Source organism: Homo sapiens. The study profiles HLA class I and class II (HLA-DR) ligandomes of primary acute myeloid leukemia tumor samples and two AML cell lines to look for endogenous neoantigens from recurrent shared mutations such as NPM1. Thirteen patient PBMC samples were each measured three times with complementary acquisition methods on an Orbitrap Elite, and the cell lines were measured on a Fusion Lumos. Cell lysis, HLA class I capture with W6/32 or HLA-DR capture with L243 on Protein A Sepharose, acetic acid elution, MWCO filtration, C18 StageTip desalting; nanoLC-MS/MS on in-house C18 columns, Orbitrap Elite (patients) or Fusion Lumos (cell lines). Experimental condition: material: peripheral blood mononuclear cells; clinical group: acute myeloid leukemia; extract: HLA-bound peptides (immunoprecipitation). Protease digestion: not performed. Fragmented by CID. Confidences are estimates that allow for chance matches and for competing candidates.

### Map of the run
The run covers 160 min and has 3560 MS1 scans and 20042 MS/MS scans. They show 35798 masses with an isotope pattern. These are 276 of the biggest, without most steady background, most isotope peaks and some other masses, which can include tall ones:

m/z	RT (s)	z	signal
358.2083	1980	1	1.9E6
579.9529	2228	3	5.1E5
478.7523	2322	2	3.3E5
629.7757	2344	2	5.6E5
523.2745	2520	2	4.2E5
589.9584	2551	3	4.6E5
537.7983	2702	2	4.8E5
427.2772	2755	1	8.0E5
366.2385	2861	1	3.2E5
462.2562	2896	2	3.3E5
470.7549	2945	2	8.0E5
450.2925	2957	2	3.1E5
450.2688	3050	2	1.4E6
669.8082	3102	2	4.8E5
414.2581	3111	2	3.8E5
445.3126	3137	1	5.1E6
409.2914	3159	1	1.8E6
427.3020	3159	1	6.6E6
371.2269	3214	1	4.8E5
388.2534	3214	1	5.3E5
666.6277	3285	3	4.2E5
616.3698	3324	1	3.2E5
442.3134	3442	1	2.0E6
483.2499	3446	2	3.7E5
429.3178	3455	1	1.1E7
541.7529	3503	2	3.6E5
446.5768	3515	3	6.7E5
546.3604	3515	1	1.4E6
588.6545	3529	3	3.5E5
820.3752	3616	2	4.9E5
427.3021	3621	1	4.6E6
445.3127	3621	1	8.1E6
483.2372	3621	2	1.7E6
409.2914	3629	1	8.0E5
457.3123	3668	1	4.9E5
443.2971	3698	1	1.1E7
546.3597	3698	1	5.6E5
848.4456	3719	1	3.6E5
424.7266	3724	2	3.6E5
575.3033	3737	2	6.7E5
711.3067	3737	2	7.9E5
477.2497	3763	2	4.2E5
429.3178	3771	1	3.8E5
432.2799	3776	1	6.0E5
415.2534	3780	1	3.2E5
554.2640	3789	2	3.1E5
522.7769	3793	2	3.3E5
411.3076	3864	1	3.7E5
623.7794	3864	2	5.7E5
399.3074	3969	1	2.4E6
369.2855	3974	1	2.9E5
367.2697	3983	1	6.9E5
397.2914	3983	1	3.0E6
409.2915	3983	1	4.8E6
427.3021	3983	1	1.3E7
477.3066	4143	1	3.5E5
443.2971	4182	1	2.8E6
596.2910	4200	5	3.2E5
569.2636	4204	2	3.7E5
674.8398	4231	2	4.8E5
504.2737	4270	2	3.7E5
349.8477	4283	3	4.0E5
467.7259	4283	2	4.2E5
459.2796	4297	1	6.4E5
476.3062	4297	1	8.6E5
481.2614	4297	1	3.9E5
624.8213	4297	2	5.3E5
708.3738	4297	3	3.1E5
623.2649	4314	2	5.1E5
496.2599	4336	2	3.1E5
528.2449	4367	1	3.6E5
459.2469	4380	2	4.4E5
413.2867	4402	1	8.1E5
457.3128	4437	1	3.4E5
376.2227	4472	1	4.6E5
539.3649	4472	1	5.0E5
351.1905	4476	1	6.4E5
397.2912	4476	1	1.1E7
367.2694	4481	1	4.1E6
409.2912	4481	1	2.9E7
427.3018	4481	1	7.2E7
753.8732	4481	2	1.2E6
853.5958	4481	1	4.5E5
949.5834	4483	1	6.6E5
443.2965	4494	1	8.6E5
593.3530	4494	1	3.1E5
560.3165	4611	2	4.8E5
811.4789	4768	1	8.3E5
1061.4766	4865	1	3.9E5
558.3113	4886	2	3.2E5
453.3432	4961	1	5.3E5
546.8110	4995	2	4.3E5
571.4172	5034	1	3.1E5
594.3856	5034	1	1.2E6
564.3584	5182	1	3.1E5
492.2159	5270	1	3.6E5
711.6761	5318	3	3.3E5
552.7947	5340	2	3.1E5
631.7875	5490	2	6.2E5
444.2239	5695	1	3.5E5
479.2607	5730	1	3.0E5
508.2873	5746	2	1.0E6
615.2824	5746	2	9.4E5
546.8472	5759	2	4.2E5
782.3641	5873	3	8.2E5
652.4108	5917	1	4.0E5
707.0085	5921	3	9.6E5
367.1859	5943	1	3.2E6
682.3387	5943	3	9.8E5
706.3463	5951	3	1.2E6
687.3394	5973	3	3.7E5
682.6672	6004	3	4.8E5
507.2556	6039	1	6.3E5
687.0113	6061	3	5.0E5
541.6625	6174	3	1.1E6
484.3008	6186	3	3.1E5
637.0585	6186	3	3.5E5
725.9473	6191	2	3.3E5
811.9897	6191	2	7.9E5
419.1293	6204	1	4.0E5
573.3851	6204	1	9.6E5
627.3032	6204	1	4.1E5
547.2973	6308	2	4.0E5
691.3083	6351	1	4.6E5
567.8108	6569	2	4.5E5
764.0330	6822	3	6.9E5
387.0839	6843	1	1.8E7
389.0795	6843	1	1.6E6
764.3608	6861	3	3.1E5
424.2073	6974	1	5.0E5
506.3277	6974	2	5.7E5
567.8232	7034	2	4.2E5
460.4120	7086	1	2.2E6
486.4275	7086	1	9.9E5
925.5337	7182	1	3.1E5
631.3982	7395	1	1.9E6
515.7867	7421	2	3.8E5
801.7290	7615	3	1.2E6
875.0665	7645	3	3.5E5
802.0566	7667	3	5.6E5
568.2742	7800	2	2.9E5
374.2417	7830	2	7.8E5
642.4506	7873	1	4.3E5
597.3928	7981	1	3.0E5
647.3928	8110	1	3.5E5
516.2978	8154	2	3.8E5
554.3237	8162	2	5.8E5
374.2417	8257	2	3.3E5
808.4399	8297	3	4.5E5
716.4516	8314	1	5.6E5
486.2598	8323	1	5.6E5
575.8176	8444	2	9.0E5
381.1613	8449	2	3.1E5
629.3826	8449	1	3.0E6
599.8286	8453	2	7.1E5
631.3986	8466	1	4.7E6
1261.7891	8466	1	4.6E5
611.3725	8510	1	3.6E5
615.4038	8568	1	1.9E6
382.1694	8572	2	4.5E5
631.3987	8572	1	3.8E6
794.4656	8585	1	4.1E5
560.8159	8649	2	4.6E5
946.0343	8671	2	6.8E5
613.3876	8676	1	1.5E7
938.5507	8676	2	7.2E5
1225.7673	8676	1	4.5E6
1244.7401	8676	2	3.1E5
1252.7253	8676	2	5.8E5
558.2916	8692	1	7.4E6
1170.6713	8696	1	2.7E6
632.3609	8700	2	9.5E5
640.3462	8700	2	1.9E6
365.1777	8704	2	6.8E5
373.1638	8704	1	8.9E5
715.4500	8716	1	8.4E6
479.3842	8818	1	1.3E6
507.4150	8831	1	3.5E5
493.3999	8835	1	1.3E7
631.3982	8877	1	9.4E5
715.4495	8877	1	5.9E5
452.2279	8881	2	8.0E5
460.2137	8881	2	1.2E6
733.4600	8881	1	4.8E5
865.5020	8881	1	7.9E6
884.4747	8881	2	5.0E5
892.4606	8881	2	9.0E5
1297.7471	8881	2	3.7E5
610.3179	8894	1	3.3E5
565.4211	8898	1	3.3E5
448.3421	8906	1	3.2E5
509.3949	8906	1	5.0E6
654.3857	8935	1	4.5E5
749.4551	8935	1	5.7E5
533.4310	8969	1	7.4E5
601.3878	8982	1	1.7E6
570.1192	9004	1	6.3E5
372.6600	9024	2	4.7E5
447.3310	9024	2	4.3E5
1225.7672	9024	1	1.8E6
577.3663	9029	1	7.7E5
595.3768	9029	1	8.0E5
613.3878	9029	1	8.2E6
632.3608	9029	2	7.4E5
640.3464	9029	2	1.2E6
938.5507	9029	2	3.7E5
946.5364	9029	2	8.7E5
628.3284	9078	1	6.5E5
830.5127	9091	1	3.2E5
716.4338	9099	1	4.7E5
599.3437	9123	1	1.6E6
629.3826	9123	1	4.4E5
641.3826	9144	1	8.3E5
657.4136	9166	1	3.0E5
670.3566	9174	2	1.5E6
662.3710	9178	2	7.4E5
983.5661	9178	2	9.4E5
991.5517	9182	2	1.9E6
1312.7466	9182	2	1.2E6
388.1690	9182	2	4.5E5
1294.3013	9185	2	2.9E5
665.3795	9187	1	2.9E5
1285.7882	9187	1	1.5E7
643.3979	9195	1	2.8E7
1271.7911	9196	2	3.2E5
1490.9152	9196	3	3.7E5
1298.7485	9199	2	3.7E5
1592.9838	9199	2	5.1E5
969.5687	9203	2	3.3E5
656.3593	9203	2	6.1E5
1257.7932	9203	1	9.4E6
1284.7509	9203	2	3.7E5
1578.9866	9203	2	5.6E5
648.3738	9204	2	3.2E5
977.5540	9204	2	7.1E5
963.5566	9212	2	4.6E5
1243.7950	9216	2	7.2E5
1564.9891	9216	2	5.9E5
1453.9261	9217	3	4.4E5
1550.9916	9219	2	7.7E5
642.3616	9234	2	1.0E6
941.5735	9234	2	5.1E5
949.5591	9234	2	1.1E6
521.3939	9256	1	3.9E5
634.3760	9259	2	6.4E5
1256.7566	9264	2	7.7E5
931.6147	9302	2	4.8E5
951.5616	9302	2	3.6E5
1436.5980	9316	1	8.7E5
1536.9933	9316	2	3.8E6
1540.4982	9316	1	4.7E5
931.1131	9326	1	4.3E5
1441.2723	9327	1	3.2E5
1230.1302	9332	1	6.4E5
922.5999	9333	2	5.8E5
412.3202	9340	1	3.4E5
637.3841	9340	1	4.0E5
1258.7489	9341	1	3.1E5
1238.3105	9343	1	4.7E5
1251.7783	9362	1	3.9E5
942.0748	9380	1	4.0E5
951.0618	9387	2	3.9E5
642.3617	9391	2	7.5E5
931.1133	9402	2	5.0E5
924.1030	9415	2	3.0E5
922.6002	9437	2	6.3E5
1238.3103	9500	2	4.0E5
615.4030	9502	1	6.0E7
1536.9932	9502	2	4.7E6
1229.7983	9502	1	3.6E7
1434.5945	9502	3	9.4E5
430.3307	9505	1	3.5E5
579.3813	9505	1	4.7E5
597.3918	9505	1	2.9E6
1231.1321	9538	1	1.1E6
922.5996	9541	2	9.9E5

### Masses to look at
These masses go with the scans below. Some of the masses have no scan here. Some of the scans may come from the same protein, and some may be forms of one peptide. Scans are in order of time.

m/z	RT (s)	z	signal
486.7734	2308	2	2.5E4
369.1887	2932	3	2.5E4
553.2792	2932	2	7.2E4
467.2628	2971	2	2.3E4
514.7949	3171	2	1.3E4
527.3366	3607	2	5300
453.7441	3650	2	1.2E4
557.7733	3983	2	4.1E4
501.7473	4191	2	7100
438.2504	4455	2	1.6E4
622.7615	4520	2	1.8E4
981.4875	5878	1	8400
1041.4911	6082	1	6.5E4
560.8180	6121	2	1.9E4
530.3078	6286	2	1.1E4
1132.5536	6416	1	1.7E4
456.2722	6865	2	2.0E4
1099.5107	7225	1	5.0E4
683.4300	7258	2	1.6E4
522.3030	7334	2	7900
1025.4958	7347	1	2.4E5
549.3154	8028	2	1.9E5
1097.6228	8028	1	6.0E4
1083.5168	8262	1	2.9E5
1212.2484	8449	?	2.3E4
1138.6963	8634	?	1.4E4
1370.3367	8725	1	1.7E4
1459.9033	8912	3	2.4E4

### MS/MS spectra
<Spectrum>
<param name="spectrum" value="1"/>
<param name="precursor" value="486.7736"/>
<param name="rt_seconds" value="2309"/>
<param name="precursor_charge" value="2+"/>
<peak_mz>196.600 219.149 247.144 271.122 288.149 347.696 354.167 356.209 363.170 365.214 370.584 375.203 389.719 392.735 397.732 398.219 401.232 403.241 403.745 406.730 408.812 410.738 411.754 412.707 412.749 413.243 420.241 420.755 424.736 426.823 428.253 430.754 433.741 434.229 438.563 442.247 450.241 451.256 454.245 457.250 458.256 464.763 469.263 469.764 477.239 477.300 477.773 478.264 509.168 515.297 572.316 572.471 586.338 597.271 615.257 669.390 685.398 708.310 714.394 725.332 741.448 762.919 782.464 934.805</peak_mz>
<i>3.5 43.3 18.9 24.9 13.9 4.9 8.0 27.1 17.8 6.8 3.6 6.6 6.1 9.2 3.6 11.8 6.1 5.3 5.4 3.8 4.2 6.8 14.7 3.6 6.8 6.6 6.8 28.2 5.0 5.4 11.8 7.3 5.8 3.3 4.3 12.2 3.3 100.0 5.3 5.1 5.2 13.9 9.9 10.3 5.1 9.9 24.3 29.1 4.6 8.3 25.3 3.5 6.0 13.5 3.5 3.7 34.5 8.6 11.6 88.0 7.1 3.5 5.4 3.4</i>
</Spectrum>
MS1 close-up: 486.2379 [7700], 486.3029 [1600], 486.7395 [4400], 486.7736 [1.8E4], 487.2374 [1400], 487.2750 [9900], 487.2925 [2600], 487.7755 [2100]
Annotated peaks:
y7 685.398
precursor-NH3++ 478.264
b6++ 356.209
y6 572.316
b2-NH3 271.122
precursor-H2O++ 477.773
b2 288.149
b8++ 442.247
b7-NH3++ 398.219
y5 515.297
b3 401.232
b8-NH3++ 433.741
b4 458.256
b6-NH3++ 347.696
b7++ 406.730
b7-H2O++ 397.732
Interpretation: MRLGPRTAA
Est. probability: 99%
Protein: Reticulocalbin-2 (RCN2, Q14257)
Apparently also in the isolation window: FVQM[+15.9949]MTAK [z=2] - b2 247.144, b3 375.203, y4 450.241, y5 597.271, y6 725.332

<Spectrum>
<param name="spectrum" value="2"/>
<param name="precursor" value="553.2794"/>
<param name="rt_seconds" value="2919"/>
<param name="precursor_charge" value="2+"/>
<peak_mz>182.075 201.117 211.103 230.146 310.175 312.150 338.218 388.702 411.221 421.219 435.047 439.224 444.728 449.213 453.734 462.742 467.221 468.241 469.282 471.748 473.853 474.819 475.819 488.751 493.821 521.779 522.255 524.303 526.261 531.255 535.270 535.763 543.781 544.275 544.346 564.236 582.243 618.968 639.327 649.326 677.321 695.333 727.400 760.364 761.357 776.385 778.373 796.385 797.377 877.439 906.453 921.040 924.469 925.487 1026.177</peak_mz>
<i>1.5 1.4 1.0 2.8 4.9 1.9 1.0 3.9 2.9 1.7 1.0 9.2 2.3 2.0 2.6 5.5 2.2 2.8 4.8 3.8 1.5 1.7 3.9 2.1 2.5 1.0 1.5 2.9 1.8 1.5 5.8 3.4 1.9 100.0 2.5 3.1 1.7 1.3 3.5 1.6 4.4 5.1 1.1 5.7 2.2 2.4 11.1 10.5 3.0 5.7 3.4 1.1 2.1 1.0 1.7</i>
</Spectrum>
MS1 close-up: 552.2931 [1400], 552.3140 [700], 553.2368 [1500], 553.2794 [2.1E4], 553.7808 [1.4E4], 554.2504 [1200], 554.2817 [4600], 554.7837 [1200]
Annotated peaks:
precursor-H2O++ 544.275
b7-H2O 778.373
b7 796.385
y7++ 439.224
y7 877.439
b8++ 462.742
b6 695.333
y2 310.175
b6-H2O 677.321
y6++ 388.702
y5 639.327
b8-H2O 906.453
b5-H2O 564.236
y3 411.221
y4 524.303
internal-TK 230.146
b8-H2O++ 453.734
y6 776.385
b4 467.221
b8 924.469
y8++ 488.751
b4-H2O 449.213
b3-H2O 312.150
b5 582.243
b2-H2O 211.103
Interpretation: EVTHDITKY
Est. probability: 99%
Protein: Catalase (CAT, P04040)

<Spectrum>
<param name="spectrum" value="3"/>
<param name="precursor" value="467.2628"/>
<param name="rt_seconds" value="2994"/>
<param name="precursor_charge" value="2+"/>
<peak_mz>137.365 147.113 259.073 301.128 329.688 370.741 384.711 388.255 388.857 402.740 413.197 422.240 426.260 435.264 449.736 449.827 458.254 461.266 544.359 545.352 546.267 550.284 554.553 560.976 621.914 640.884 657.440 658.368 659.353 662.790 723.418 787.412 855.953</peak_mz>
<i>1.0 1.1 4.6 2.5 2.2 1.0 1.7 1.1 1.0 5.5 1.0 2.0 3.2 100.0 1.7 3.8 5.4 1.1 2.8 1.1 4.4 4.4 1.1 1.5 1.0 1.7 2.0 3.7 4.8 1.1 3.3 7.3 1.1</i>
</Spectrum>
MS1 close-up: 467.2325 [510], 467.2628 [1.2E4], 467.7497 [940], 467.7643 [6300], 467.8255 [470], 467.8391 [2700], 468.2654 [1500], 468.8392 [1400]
Annotated peaks:
precursor-CH4SO++ 435.264
b7 787.412
y7++ 402.740
precursor-H2O++ 458.254
b2-H2O 259.073
b4 546.267
b7-CH4SO 723.418
y5 544.359
y6 657.440
y4 388.255
y1 147.113
y7-CH4SO++ 370.741
Interpretation: EM[+15.9949]LRAAVK
Est. probability: 99%
Protein: BPTF-associated chromatin complex component 1 (BACC1, Q8IXM2)

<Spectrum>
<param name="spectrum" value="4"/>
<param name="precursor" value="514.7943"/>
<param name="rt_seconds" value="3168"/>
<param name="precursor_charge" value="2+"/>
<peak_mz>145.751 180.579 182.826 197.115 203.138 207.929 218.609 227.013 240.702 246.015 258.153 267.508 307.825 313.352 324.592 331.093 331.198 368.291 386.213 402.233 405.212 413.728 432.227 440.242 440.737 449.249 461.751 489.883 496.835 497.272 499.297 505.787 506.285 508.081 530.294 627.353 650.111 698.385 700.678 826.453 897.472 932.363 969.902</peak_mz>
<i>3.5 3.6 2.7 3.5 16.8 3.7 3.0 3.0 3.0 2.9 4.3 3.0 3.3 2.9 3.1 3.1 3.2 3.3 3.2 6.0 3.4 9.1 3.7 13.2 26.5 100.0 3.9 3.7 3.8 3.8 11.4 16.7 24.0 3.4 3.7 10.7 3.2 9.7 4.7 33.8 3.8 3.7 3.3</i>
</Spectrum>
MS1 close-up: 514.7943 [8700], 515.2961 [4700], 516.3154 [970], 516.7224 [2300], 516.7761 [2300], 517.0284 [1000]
Annotated peaks:
b8++ 449.249
b7 826.453
b8-NH3++ 440.737
precursor-NH3++ 506.285
y2 203.138
precursor-H2O++ 505.787
b8-H2O++ 440.242
b4 499.297
b5 627.353
b6 698.385
b7++ 413.728
y4 402.233
b2 258.153
y5 530.294
b7-NH3++ 405.212
y3 331.198
Interpretation: TRLQQAQAL
Est. probability: 99%
Protein: Uroplakin-3b-like protein 1 (UPK3BL1, B0FP48)

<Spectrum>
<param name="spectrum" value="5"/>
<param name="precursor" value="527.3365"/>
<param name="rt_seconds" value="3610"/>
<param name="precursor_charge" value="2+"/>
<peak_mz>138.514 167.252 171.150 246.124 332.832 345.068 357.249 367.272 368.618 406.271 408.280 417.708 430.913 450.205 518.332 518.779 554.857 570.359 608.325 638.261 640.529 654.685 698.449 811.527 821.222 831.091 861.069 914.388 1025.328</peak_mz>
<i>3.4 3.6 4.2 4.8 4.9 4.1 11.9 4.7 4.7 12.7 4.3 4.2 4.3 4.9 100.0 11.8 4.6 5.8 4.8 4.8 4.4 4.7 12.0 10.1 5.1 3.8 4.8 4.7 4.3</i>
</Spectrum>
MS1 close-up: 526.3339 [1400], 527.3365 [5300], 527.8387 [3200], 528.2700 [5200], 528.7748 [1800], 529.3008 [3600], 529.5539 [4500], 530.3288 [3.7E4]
Annotated peaks:
precursor-H2O++ 518.332
y7++ 406.271
y6 698.449
y3 357.249
y7 811.527
y5 570.359
Interpretation: EIIKNVPLK
Est. probability: 98%
Protein: Cytoplasmic FMR1-interacting protein 2 (CYFIP2, Q96F07) (or a close relative)

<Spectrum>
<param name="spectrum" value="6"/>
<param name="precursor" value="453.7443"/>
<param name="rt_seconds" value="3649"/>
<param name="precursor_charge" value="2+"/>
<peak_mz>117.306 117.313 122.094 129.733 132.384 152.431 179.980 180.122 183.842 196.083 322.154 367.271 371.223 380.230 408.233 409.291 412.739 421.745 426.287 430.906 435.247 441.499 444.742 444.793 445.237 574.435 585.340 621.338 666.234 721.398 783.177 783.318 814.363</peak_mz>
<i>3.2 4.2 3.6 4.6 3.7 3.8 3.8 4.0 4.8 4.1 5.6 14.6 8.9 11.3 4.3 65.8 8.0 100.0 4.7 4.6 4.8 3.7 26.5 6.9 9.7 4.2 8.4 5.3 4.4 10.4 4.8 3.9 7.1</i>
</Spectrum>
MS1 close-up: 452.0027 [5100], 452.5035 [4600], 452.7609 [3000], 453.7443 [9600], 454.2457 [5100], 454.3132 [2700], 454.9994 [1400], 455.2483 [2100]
Annotated peaks: no ion series assigned
Interpretation: not identified

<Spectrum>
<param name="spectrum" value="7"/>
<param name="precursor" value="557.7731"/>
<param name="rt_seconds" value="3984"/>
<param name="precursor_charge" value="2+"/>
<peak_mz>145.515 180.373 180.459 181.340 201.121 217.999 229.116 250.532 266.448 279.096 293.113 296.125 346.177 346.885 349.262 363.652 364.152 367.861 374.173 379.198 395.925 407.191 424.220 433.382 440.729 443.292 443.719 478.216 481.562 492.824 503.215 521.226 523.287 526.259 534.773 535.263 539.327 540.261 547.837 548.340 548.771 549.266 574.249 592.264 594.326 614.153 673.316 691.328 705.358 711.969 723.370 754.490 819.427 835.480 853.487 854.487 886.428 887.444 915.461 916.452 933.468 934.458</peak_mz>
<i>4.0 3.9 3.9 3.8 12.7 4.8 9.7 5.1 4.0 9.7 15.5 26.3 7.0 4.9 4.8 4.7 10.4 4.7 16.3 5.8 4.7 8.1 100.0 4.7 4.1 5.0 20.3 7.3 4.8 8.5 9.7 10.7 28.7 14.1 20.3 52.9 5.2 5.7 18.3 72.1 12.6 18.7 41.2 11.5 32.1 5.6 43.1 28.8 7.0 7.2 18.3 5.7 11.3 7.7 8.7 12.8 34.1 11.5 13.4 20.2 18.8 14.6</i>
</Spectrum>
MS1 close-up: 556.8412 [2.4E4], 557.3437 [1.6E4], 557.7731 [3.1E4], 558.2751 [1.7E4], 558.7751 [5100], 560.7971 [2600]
Annotated peaks:
y3 424.220
b6-H2O 673.316
b5-H2O 574.249
y7 886.428
y5 594.326
b6 691.328
y4 523.287
y2 296.125
y7++ 443.719
b8 933.468
precursor-NH3++ 549.266
y6 723.370
b3-H2O 374.173
internal-YE 293.113
b8-H2O 915.461
a2 201.121
precursor-H2O++ 548.771
b5 592.264
b7 819.427
b4 521.226
internal-YEA 364.152
y2-NH3 279.096
b2 229.116
b4-H2O 503.215
y3-NH3 407.191
y6-H2O 705.358
Interpretation: EVYEAVKNY
Est. probability: 99%
Protein: Protein polybromo-1 (PBRM1, Q86U86)

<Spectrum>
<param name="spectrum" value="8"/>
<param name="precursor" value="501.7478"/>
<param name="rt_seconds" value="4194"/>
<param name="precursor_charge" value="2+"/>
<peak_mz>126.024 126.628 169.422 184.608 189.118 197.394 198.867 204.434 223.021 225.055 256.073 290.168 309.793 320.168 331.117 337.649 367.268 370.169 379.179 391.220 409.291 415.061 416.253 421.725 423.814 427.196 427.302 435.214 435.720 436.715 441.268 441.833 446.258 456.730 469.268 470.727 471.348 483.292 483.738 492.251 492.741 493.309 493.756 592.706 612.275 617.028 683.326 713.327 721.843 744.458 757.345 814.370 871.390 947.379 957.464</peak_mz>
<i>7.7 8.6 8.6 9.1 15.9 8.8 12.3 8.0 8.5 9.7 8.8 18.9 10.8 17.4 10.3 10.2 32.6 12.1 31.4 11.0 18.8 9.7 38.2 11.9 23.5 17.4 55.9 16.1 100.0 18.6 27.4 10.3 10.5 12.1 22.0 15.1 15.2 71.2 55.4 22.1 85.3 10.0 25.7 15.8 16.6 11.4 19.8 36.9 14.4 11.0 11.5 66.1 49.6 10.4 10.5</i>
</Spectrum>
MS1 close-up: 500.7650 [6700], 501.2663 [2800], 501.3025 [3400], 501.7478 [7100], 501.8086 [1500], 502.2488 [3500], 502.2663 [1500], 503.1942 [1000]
Annotated peaks:
precursor-H2O++ 492.741
b6 814.370
b7 871.390
b5 713.327
y6 683.326
y3 290.168
b7-H2O++ 427.196
b2 320.168
b4 612.275
y4 391.220
Interpretation: YRYETTGL
Est. probability: 99%
Protein: Syntaxin-binding protein 2 (STXBP2, Q15833)

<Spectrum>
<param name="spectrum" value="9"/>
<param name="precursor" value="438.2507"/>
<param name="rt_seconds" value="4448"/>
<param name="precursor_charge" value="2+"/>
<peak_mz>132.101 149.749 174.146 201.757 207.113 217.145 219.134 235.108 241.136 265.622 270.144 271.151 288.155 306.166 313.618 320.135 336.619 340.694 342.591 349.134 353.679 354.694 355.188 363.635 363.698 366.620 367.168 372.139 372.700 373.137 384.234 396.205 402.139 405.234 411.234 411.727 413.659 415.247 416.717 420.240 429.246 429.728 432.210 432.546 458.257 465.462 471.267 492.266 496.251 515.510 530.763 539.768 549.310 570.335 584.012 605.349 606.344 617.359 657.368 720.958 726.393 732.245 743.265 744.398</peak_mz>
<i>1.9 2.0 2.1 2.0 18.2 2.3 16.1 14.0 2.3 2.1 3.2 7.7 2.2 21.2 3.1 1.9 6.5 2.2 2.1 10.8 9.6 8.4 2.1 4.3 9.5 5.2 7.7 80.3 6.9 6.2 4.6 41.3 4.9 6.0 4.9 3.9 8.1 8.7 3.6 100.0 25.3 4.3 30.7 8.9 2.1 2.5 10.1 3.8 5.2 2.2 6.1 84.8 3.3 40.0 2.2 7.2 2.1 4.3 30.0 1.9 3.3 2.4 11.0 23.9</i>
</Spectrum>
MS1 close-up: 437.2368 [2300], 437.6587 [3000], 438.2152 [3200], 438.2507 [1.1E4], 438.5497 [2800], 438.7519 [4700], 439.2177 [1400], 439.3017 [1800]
Annotated peaks:
b5 570.335
b6 657.368
precursor-H2O++ 429.246
b7 744.398
y3 306.166
y2 219.134
b4 471.267
b7-H2O++ 363.698
b2 271.151
y6 605.349
b7++ 372.700
y4 405.234
b3 384.234
y5 492.266
b7-H2O 726.393
y3-H2O 288.155
y1 132.101
Interpretation: NRLSVSSL
Est. probability: 99%
Protein: E3 ubiquitin-protein ligase HECTD1 (HECTD1, Q9ULT8)

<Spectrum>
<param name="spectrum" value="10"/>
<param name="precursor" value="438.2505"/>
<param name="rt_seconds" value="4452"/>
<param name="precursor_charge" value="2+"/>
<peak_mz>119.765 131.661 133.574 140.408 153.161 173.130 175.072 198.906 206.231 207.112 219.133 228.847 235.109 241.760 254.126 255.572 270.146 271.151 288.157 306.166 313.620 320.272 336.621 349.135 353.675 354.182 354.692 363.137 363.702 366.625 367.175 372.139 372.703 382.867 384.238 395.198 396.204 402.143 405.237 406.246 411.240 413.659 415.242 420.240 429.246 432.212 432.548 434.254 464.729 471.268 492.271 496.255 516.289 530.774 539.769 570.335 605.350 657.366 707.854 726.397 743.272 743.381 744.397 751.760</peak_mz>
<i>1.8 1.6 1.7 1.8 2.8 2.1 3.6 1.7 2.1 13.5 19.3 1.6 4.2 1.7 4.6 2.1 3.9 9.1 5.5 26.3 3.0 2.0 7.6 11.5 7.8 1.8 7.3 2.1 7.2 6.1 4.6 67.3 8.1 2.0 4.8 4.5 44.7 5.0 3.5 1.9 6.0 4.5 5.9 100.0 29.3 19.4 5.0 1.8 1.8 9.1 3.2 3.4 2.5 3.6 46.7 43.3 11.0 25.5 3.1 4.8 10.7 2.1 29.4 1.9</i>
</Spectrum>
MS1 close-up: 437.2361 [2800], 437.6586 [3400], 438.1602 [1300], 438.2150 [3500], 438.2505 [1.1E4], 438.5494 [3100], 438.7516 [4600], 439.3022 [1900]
The same precursor as scan 9 and at about the same time. Recurring here: that scan's b6, b7, b7++, y2, y3, y4, y5 and y6.
Annotated peaks:
b5 570.335
b7 744.397
precursor-H2O++ 429.246
y3 306.166
b6 657.366
y2 219.133
y6 605.350
b4 471.268
b2 271.151
b7++ 372.703
b7-H2O++ 363.702
y3-H2O 288.157
b7-H2O 726.397
b3 384.238
b2-NH3 254.126
y4 405.237
y5 492.271
Interpretation: NRLSVSSL
Est. probability: 99%
Protein: E3 ubiquitin-protein ligase HECTD1 (HECTD1, Q9ULT8)

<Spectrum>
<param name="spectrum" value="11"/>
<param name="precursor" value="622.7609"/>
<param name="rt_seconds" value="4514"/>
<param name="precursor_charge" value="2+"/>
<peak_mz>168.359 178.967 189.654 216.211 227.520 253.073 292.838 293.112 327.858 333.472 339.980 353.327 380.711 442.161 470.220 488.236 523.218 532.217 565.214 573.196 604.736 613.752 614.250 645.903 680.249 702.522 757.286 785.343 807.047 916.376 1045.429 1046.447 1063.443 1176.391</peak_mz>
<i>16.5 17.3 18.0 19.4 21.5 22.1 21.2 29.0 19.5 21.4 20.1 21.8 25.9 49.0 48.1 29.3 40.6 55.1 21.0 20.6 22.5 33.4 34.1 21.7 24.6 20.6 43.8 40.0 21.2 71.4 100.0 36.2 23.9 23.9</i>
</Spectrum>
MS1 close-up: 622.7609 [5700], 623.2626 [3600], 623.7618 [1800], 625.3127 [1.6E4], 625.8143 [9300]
Annotated peaks:
b9-H2O 1045.429
b8-H2O 916.376
b9++ 532.217
y3 442.161
b4-H2O 470.220
y6 757.286
b9-H2O++ 523.218
b7-H2O 785.343
precursor-NH3++ 614.250
precursor-H2O++ 613.752
b4 488.236
y2-H2O 293.112
b9 1063.443
y4 573.196
Interpretation: ETKEPSMMEY
Est. probability: 90%
Protein: Cytoplasmic FMR1-interacting protein 2 (CYFIP2, Q96F07)

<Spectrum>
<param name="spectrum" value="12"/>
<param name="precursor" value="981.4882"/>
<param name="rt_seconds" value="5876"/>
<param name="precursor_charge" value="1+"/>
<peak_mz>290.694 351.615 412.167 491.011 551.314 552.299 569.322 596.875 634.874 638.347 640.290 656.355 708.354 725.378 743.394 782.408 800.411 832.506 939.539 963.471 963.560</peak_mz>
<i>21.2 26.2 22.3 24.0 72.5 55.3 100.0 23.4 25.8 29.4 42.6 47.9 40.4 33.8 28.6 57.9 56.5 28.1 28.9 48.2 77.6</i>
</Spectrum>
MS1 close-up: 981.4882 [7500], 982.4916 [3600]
Annotated peaks:
b5 569.322
b5-H2O 551.314
b8-H2O 782.408
b8 800.411
b5-NH3 552.299
precursor-H2O 963.471
b6 656.355
y6 640.290
b7-H2O 725.378
b6-H2O 638.347
b7 743.394
Interpretation: EIVNISSGY
Est. probability: 99%
Protein: DNA mismatch repair protein Msh2 (MSH2, P43246)

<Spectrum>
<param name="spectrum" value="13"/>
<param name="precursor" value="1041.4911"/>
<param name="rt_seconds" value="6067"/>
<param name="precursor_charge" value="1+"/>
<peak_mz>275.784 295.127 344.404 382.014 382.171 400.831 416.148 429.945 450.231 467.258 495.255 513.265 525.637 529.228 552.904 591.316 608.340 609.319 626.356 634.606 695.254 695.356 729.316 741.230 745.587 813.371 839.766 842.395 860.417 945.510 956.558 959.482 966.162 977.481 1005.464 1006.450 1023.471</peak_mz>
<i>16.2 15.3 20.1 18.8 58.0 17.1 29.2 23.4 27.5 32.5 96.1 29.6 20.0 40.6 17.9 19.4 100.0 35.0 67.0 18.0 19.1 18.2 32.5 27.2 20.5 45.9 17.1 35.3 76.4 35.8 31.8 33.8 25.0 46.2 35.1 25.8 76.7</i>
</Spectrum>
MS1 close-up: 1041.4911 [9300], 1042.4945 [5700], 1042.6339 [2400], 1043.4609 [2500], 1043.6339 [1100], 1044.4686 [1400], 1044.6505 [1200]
Annotated peaks:
b6-H2O 608.340
b5-H2O 495.255
precursor-H2O 1023.471
b8 860.417
b6 626.356
b4-H2O 382.171
y7 813.371
y4 529.228
b8-H2O 842.395
b6-NH3 609.319
b5 513.265
y3 416.148
Interpretation: EVNGLISM[+15.9949]Y
Est. probability: 99%
Protein: 116 kDa U5 small nuclear ribonucleoprotein component (EFTUD2, Q15029)

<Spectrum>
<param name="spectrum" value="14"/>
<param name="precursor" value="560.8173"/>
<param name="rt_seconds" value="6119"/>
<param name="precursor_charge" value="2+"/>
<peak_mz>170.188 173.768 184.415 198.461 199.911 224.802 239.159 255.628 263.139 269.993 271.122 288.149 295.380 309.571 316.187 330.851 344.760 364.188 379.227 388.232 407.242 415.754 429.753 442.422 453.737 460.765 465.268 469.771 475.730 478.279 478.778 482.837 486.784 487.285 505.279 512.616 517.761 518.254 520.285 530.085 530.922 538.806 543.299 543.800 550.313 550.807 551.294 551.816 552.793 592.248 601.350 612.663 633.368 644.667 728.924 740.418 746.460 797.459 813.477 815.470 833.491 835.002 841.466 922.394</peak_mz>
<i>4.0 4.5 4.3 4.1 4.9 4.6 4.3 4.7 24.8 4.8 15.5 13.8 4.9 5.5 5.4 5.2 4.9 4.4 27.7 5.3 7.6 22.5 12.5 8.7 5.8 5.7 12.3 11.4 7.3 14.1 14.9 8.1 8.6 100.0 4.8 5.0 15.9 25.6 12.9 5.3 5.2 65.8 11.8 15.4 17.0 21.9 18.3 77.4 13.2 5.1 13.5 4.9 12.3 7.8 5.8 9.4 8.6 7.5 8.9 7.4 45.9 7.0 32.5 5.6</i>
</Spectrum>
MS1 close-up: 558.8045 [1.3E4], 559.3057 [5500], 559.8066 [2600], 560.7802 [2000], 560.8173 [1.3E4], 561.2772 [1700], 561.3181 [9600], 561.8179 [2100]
Annotated peaks:
precursor-H2O++ 551.816
y7 833.491
b7-NH3 841.466
b6++ 379.227
y2 263.139
b2-NH3 271.122
b8++ isotope 478.778
b8++ 478.279
b2 288.149
b5 601.350
y4 520.285
b7++ 429.753
y5 633.368
b8-NH3++ 469.771
b6-NH3 740.418
y8-NH3++ 486.784
y6 746.460
y7-H2O 815.470
y3 364.188
Interpretation: MRSLLRTPF
Est. probability: 99%
Protein: Multiple coagulation factor deficiency protein 2 (MCFD2, Q8NI22)

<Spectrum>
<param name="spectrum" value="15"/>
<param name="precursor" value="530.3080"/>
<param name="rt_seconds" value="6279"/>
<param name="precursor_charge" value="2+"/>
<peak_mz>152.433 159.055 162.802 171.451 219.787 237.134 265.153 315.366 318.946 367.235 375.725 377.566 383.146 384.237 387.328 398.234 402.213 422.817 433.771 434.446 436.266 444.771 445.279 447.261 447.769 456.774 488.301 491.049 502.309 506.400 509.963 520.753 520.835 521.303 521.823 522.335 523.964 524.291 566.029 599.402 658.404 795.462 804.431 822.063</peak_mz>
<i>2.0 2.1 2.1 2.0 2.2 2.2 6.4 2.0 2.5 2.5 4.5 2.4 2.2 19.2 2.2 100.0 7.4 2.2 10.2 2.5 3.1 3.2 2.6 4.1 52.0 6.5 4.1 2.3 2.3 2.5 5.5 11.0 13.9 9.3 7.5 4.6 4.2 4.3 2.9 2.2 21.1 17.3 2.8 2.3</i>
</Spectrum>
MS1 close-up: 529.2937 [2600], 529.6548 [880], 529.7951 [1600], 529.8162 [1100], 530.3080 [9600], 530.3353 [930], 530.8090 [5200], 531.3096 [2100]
Annotated peaks:
b7++ 398.234
b8++ 447.769
b6 658.404
b7 795.462
precursor-H2O++ 521.303
y3 402.213
y2 265.153
b4 502.309
internal-VH 237.134
Interpretation: VRFVGVHVF
Est. probability: 99%
Protein: Phospholipid phosphatase-related protein type 3 (PLPPR3, Q6T4P5) (or a close relative)

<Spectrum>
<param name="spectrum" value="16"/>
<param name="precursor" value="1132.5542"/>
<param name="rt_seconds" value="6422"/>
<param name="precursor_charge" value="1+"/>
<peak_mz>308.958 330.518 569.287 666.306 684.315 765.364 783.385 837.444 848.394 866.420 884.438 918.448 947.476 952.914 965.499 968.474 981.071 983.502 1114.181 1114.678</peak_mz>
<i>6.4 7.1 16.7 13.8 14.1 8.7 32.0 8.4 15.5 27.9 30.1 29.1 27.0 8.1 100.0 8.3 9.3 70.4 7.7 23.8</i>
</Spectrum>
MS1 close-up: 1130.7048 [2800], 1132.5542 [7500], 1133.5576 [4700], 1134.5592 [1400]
Annotated peaks:
b10-H2O 965.499
b10 983.502
b8 783.385
b9 884.438
y9 918.448
b9-H2O 866.420
internal-PDGTVV 569.287
b7 684.315
b7-H2O 666.306
b8-H2O 765.364
Interpretation: DVPDGTVVTVM
Est. probability: 99%
Protein: Runt-related transcription factor 3 (RUNX3, Q13761)

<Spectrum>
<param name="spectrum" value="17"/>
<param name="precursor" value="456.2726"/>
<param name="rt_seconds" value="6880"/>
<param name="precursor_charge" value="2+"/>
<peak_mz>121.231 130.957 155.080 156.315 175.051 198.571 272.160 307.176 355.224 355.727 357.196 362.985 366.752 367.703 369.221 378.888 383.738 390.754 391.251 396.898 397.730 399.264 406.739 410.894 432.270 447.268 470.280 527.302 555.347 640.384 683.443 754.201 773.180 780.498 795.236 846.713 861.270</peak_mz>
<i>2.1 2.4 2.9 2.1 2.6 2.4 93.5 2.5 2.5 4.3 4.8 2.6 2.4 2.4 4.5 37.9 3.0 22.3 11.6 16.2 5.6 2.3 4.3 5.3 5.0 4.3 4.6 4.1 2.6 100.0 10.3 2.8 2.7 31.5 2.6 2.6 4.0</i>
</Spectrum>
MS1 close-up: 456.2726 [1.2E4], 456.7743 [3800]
Annotated peaks:
b6 640.384
y3 272.160
y8 780.498
y8++ 390.754
y7 683.443
b8++ 397.730
b3 357.196
b4 470.280
b7++ 369.221
precursor-H2O++ 447.268
b5 527.302
internal-PG 155.080
y6 555.347
Interpretation: MPKIGIPGV
Est. probability: 99%
Protein: Neuroblast differentiation-associated protein AHNAK (AHNAK, Q09666)

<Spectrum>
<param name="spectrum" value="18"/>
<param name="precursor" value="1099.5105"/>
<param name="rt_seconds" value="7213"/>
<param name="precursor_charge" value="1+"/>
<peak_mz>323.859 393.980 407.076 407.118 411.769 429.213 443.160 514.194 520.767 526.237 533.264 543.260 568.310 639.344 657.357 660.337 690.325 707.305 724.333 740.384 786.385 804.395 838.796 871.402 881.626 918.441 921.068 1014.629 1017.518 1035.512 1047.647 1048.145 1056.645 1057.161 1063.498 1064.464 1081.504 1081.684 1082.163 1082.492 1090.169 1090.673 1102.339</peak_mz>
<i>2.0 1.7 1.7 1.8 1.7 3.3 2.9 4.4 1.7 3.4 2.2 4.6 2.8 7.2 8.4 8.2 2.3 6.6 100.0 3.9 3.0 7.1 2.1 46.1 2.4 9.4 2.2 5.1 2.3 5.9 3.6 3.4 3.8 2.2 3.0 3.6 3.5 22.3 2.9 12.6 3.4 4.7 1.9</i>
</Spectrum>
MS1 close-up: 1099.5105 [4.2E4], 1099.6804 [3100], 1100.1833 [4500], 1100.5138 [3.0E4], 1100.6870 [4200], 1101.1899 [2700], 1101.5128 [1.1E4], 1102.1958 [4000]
Annotated peaks:
y6 724.333
y7 871.402
precursor-NH3 1082.492
b8 918.441
b6 657.357
y6-CH4SO 660.337
b6-H2O 639.344
b7 804.395
y6-NH3 707.305
precursor-CH4SO 1035.512
internal-PLAM[+15.9949]N 543.260
y4 514.194
precursor-H2O 1081.504
internal-PLAM[+15.9949] 429.213
b7-H2O 786.385
y3 443.160
b5-H2O 568.310
Interpretation: EVFPLAM[+15.9949]NY
Est. probability: 99%
Protein: G1/S-specific cyclin-D1 (CCND1, P24385) (or a close relative)

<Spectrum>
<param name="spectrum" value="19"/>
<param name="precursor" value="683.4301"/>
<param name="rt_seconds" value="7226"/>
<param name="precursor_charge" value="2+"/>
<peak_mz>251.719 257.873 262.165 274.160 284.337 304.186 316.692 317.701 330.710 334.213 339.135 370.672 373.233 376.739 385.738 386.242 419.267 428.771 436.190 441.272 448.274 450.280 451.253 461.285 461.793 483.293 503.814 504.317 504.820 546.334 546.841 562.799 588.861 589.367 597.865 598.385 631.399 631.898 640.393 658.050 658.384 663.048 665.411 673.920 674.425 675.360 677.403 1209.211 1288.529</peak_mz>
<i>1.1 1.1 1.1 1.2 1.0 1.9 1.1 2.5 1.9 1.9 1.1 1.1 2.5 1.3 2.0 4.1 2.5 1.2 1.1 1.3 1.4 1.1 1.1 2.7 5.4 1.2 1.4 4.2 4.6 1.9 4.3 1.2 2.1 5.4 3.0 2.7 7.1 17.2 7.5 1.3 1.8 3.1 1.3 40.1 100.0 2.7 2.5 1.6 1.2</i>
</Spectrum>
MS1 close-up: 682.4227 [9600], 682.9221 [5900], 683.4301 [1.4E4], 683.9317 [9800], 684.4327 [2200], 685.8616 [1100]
Annotated peaks: no ion series assigned
Interpretation: unassigned

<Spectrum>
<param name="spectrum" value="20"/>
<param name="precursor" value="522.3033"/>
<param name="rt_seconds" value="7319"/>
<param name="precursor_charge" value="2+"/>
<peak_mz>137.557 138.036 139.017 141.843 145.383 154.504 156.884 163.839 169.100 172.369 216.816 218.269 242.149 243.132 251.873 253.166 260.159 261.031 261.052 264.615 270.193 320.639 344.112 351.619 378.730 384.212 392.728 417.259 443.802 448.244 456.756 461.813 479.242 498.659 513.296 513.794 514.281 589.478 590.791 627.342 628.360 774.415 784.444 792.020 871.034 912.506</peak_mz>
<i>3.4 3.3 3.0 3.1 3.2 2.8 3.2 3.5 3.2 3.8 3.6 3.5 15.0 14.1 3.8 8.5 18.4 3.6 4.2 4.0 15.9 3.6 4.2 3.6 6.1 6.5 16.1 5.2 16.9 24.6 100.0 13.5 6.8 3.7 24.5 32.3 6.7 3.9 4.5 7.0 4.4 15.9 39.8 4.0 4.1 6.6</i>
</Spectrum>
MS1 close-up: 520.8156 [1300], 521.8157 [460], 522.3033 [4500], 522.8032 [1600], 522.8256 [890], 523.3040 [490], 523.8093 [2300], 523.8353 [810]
Annotated peaks:
b8++ 456.756
b7 784.444
precursor-NH3++ 513.794
b8-NH3++ 448.244
precursor-H2O++ 513.296
y2 260.159
b7++ 392.728
y7 774.415
b2 270.193
y2-H2O 242.149
y2-NH3 243.132
b2-NH3 253.166
y6 627.342
b8 912.506
b7-NH3++ 384.212
b3 417.259
b5 628.360
Interpretation: LRFPNGVQL
Est. probability: 99%
Protein: Adipocyte plasma membrane-associated protein (APMAP, Q9HDC9)

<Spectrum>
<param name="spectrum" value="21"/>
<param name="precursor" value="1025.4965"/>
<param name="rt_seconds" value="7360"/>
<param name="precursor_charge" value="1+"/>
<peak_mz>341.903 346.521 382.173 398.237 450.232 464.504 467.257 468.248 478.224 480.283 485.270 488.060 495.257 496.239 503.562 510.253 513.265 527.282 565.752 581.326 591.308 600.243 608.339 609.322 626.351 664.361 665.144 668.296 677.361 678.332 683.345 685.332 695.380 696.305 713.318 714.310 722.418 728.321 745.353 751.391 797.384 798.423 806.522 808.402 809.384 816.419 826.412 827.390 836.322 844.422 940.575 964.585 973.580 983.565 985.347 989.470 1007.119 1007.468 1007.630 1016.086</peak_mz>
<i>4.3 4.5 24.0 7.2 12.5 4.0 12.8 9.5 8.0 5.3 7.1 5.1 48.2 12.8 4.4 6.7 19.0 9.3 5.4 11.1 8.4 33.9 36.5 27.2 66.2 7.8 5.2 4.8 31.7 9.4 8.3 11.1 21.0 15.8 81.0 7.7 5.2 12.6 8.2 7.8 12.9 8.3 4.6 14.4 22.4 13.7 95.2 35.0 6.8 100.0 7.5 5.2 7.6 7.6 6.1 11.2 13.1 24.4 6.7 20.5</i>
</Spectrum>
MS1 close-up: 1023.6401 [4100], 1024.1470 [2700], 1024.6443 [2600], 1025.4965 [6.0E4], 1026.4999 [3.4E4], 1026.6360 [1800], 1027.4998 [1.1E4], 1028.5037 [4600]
Compared with scan 13, the neutral mass is about 15.99 Da lighter. The peaks in common include scan 13's b5 and b6. Shifted by that mass: that scan's b8 to 844.422, y7 to 797.384.
Annotated peaks:
b8 844.422
b8-H2O 826.412
b6 626.351
b5-H2O 495.257
b6-H2O 608.339
b8-NH3 827.390
b6-NH3 609.322
b4-H2O 382.173
b5 513.265
y7 797.384
b5-NH3 496.239
y6 683.345
internal-NGLI 398.237
a5 485.270
Interpretation: EVNGLISMY
Est. probability: 99%
Protein: 116 kDa U5 small nuclear ribonucleoprotein component (EFTUD2, Q15029)

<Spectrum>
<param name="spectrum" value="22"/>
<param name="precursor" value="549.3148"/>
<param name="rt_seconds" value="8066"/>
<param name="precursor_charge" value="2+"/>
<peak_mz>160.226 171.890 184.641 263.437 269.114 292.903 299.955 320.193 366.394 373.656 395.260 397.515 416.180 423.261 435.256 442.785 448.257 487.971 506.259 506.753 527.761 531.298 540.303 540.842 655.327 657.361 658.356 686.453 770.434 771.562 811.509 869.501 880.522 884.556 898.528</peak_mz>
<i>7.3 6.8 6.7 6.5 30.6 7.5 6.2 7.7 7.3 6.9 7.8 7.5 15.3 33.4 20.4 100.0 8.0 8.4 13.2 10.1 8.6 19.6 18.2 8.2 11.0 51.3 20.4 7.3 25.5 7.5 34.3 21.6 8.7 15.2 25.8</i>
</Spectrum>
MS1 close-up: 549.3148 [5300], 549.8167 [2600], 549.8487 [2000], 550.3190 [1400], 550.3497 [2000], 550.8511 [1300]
Annotated peaks:
y5 657.361
b7-H2O 811.509
b4-H2O 423.261
y2 269.114
b8-H2O 898.528
y6 770.434
y7 869.501
y7++ 435.256
precursor-H2O++ 540.303
y3 416.180
Interpretation: EVVLKIFSY
Est. probability: 99%
Protein: F-box only protein 11 (FBXO11, Q86XK2)

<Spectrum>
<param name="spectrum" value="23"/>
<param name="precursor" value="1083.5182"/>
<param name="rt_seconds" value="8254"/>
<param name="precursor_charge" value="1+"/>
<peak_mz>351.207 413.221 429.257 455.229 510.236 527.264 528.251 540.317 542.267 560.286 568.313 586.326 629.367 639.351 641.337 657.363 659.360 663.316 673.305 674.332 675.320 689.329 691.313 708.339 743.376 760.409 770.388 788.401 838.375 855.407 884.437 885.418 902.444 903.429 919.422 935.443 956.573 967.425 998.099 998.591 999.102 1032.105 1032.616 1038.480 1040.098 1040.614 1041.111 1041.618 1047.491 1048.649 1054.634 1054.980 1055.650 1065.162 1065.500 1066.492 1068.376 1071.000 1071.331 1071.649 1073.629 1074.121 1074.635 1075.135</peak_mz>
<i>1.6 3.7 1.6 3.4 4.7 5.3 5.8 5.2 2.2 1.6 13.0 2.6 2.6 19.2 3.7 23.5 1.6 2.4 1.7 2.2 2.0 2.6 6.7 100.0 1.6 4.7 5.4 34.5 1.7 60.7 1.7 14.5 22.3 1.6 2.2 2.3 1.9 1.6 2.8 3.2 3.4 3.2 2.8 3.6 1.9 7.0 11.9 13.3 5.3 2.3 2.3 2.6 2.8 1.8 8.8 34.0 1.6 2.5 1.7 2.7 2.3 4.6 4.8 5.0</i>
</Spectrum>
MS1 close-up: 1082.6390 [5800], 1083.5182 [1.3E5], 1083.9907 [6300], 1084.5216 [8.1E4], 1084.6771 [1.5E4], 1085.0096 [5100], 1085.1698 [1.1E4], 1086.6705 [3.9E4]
Against scan 18, this peptide measures about 15.99 Da lighter. Shared peaks include that scan's b6. Shifted by that mass: that scan's b7 to 788.401, b8 to 902.444, y6 to 708.339, y7 to 855.407.
Annotated peaks:
y6 708.339
y7 855.407
b7 788.401
precursor-NH3 1066.492
b6 657.363
b8 902.444
b6-H2O 639.351
b8-NH3 885.418
b5-H2O 568.313
precursor-H2O 1065.500
y6-NH3 691.313
b7-H2O 770.388
internal-PLAMN 527.264
a7 760.409
internal-PLAM 413.221
b4-H2O 455.229
b5 586.326
a6 629.367
y7-NH3 838.375
b8-H2O 884.437
Interpretation: EVFPLAMNY
Est. probability: 99%
Protein: G1/S-specific cyclin-D1 (CCND1, P24385) (or a close relative)

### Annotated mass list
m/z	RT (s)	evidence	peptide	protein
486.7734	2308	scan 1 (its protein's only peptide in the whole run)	MRLGPRTAA	RCN2 (rests on one peptide)
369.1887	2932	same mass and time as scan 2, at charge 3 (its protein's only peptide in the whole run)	EVTHDITKY	CAT (rests on one peptide)
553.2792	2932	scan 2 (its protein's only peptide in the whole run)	EVTHDITKY	CAT (rests on one peptide)
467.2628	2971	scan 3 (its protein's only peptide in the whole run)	EM[+15.9949]LRAAVK	BACC1 (rests on one peptide)
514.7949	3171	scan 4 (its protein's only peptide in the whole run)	TRLQQAQAL	UPK3BL1 (rests on one peptide)
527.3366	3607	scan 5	EIIKNVPLK	CYFIP2 (or a close relative)
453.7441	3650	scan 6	not assigned	-
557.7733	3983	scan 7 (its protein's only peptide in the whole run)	EVYEAVKNY	PBRM1 (rests on one peptide)
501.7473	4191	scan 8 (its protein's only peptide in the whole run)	YRYETTGL	STXBP2 (rests on one peptide)
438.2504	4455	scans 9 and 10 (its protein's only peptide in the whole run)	NRLSVSSL	HECTD1 (rests on one peptide)
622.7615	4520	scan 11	ETKEPSMMEY	CYFIP2
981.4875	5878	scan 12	EIVNISSGY	MSH2
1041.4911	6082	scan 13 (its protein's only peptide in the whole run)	EVNGLISM[+15.9949]Y	EFTUD2 (rests on one peptide)
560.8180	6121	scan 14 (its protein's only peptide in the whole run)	MRSLLRTPF	MCFD2 (rests on one peptide)
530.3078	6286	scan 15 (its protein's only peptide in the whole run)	VRFVGVHVF	PLPPR3 (or a close relative) (rests on one peptide)
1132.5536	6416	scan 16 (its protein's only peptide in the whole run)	DVPDGTVVTVM	RUNX3 (rests on one peptide)
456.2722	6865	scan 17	MPKIGIPGV	AHNAK
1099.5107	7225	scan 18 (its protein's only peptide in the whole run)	EVFPLAM[+15.9949]NY	CCND1 (or a close relative) (rests on one peptide)
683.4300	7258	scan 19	not assigned	-
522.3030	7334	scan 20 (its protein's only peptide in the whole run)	LRFPNGVQL	APMAP (rests on one peptide)
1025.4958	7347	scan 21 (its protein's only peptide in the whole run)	EVNGLISMY	EFTUD2 (rests on one peptide)
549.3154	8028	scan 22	EVVLKIFSY	FBXO11
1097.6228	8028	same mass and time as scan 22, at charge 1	EVVLKIFSY	FBXO11
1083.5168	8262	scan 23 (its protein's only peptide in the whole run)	EVFPLAMNY	CCND1 (or a close relative) (rests on one peptide)
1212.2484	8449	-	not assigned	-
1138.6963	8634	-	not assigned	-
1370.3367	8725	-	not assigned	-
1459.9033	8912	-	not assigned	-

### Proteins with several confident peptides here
- Scans 5 and 11: 2 peptides of Cytoplasmic FMR1-interacting protein 2 (CYFIP2, Q96F07). These scans cover residues 678-687 and 1218-1226 of its 1278 residues. 1 of the peptides could also come from a close relative.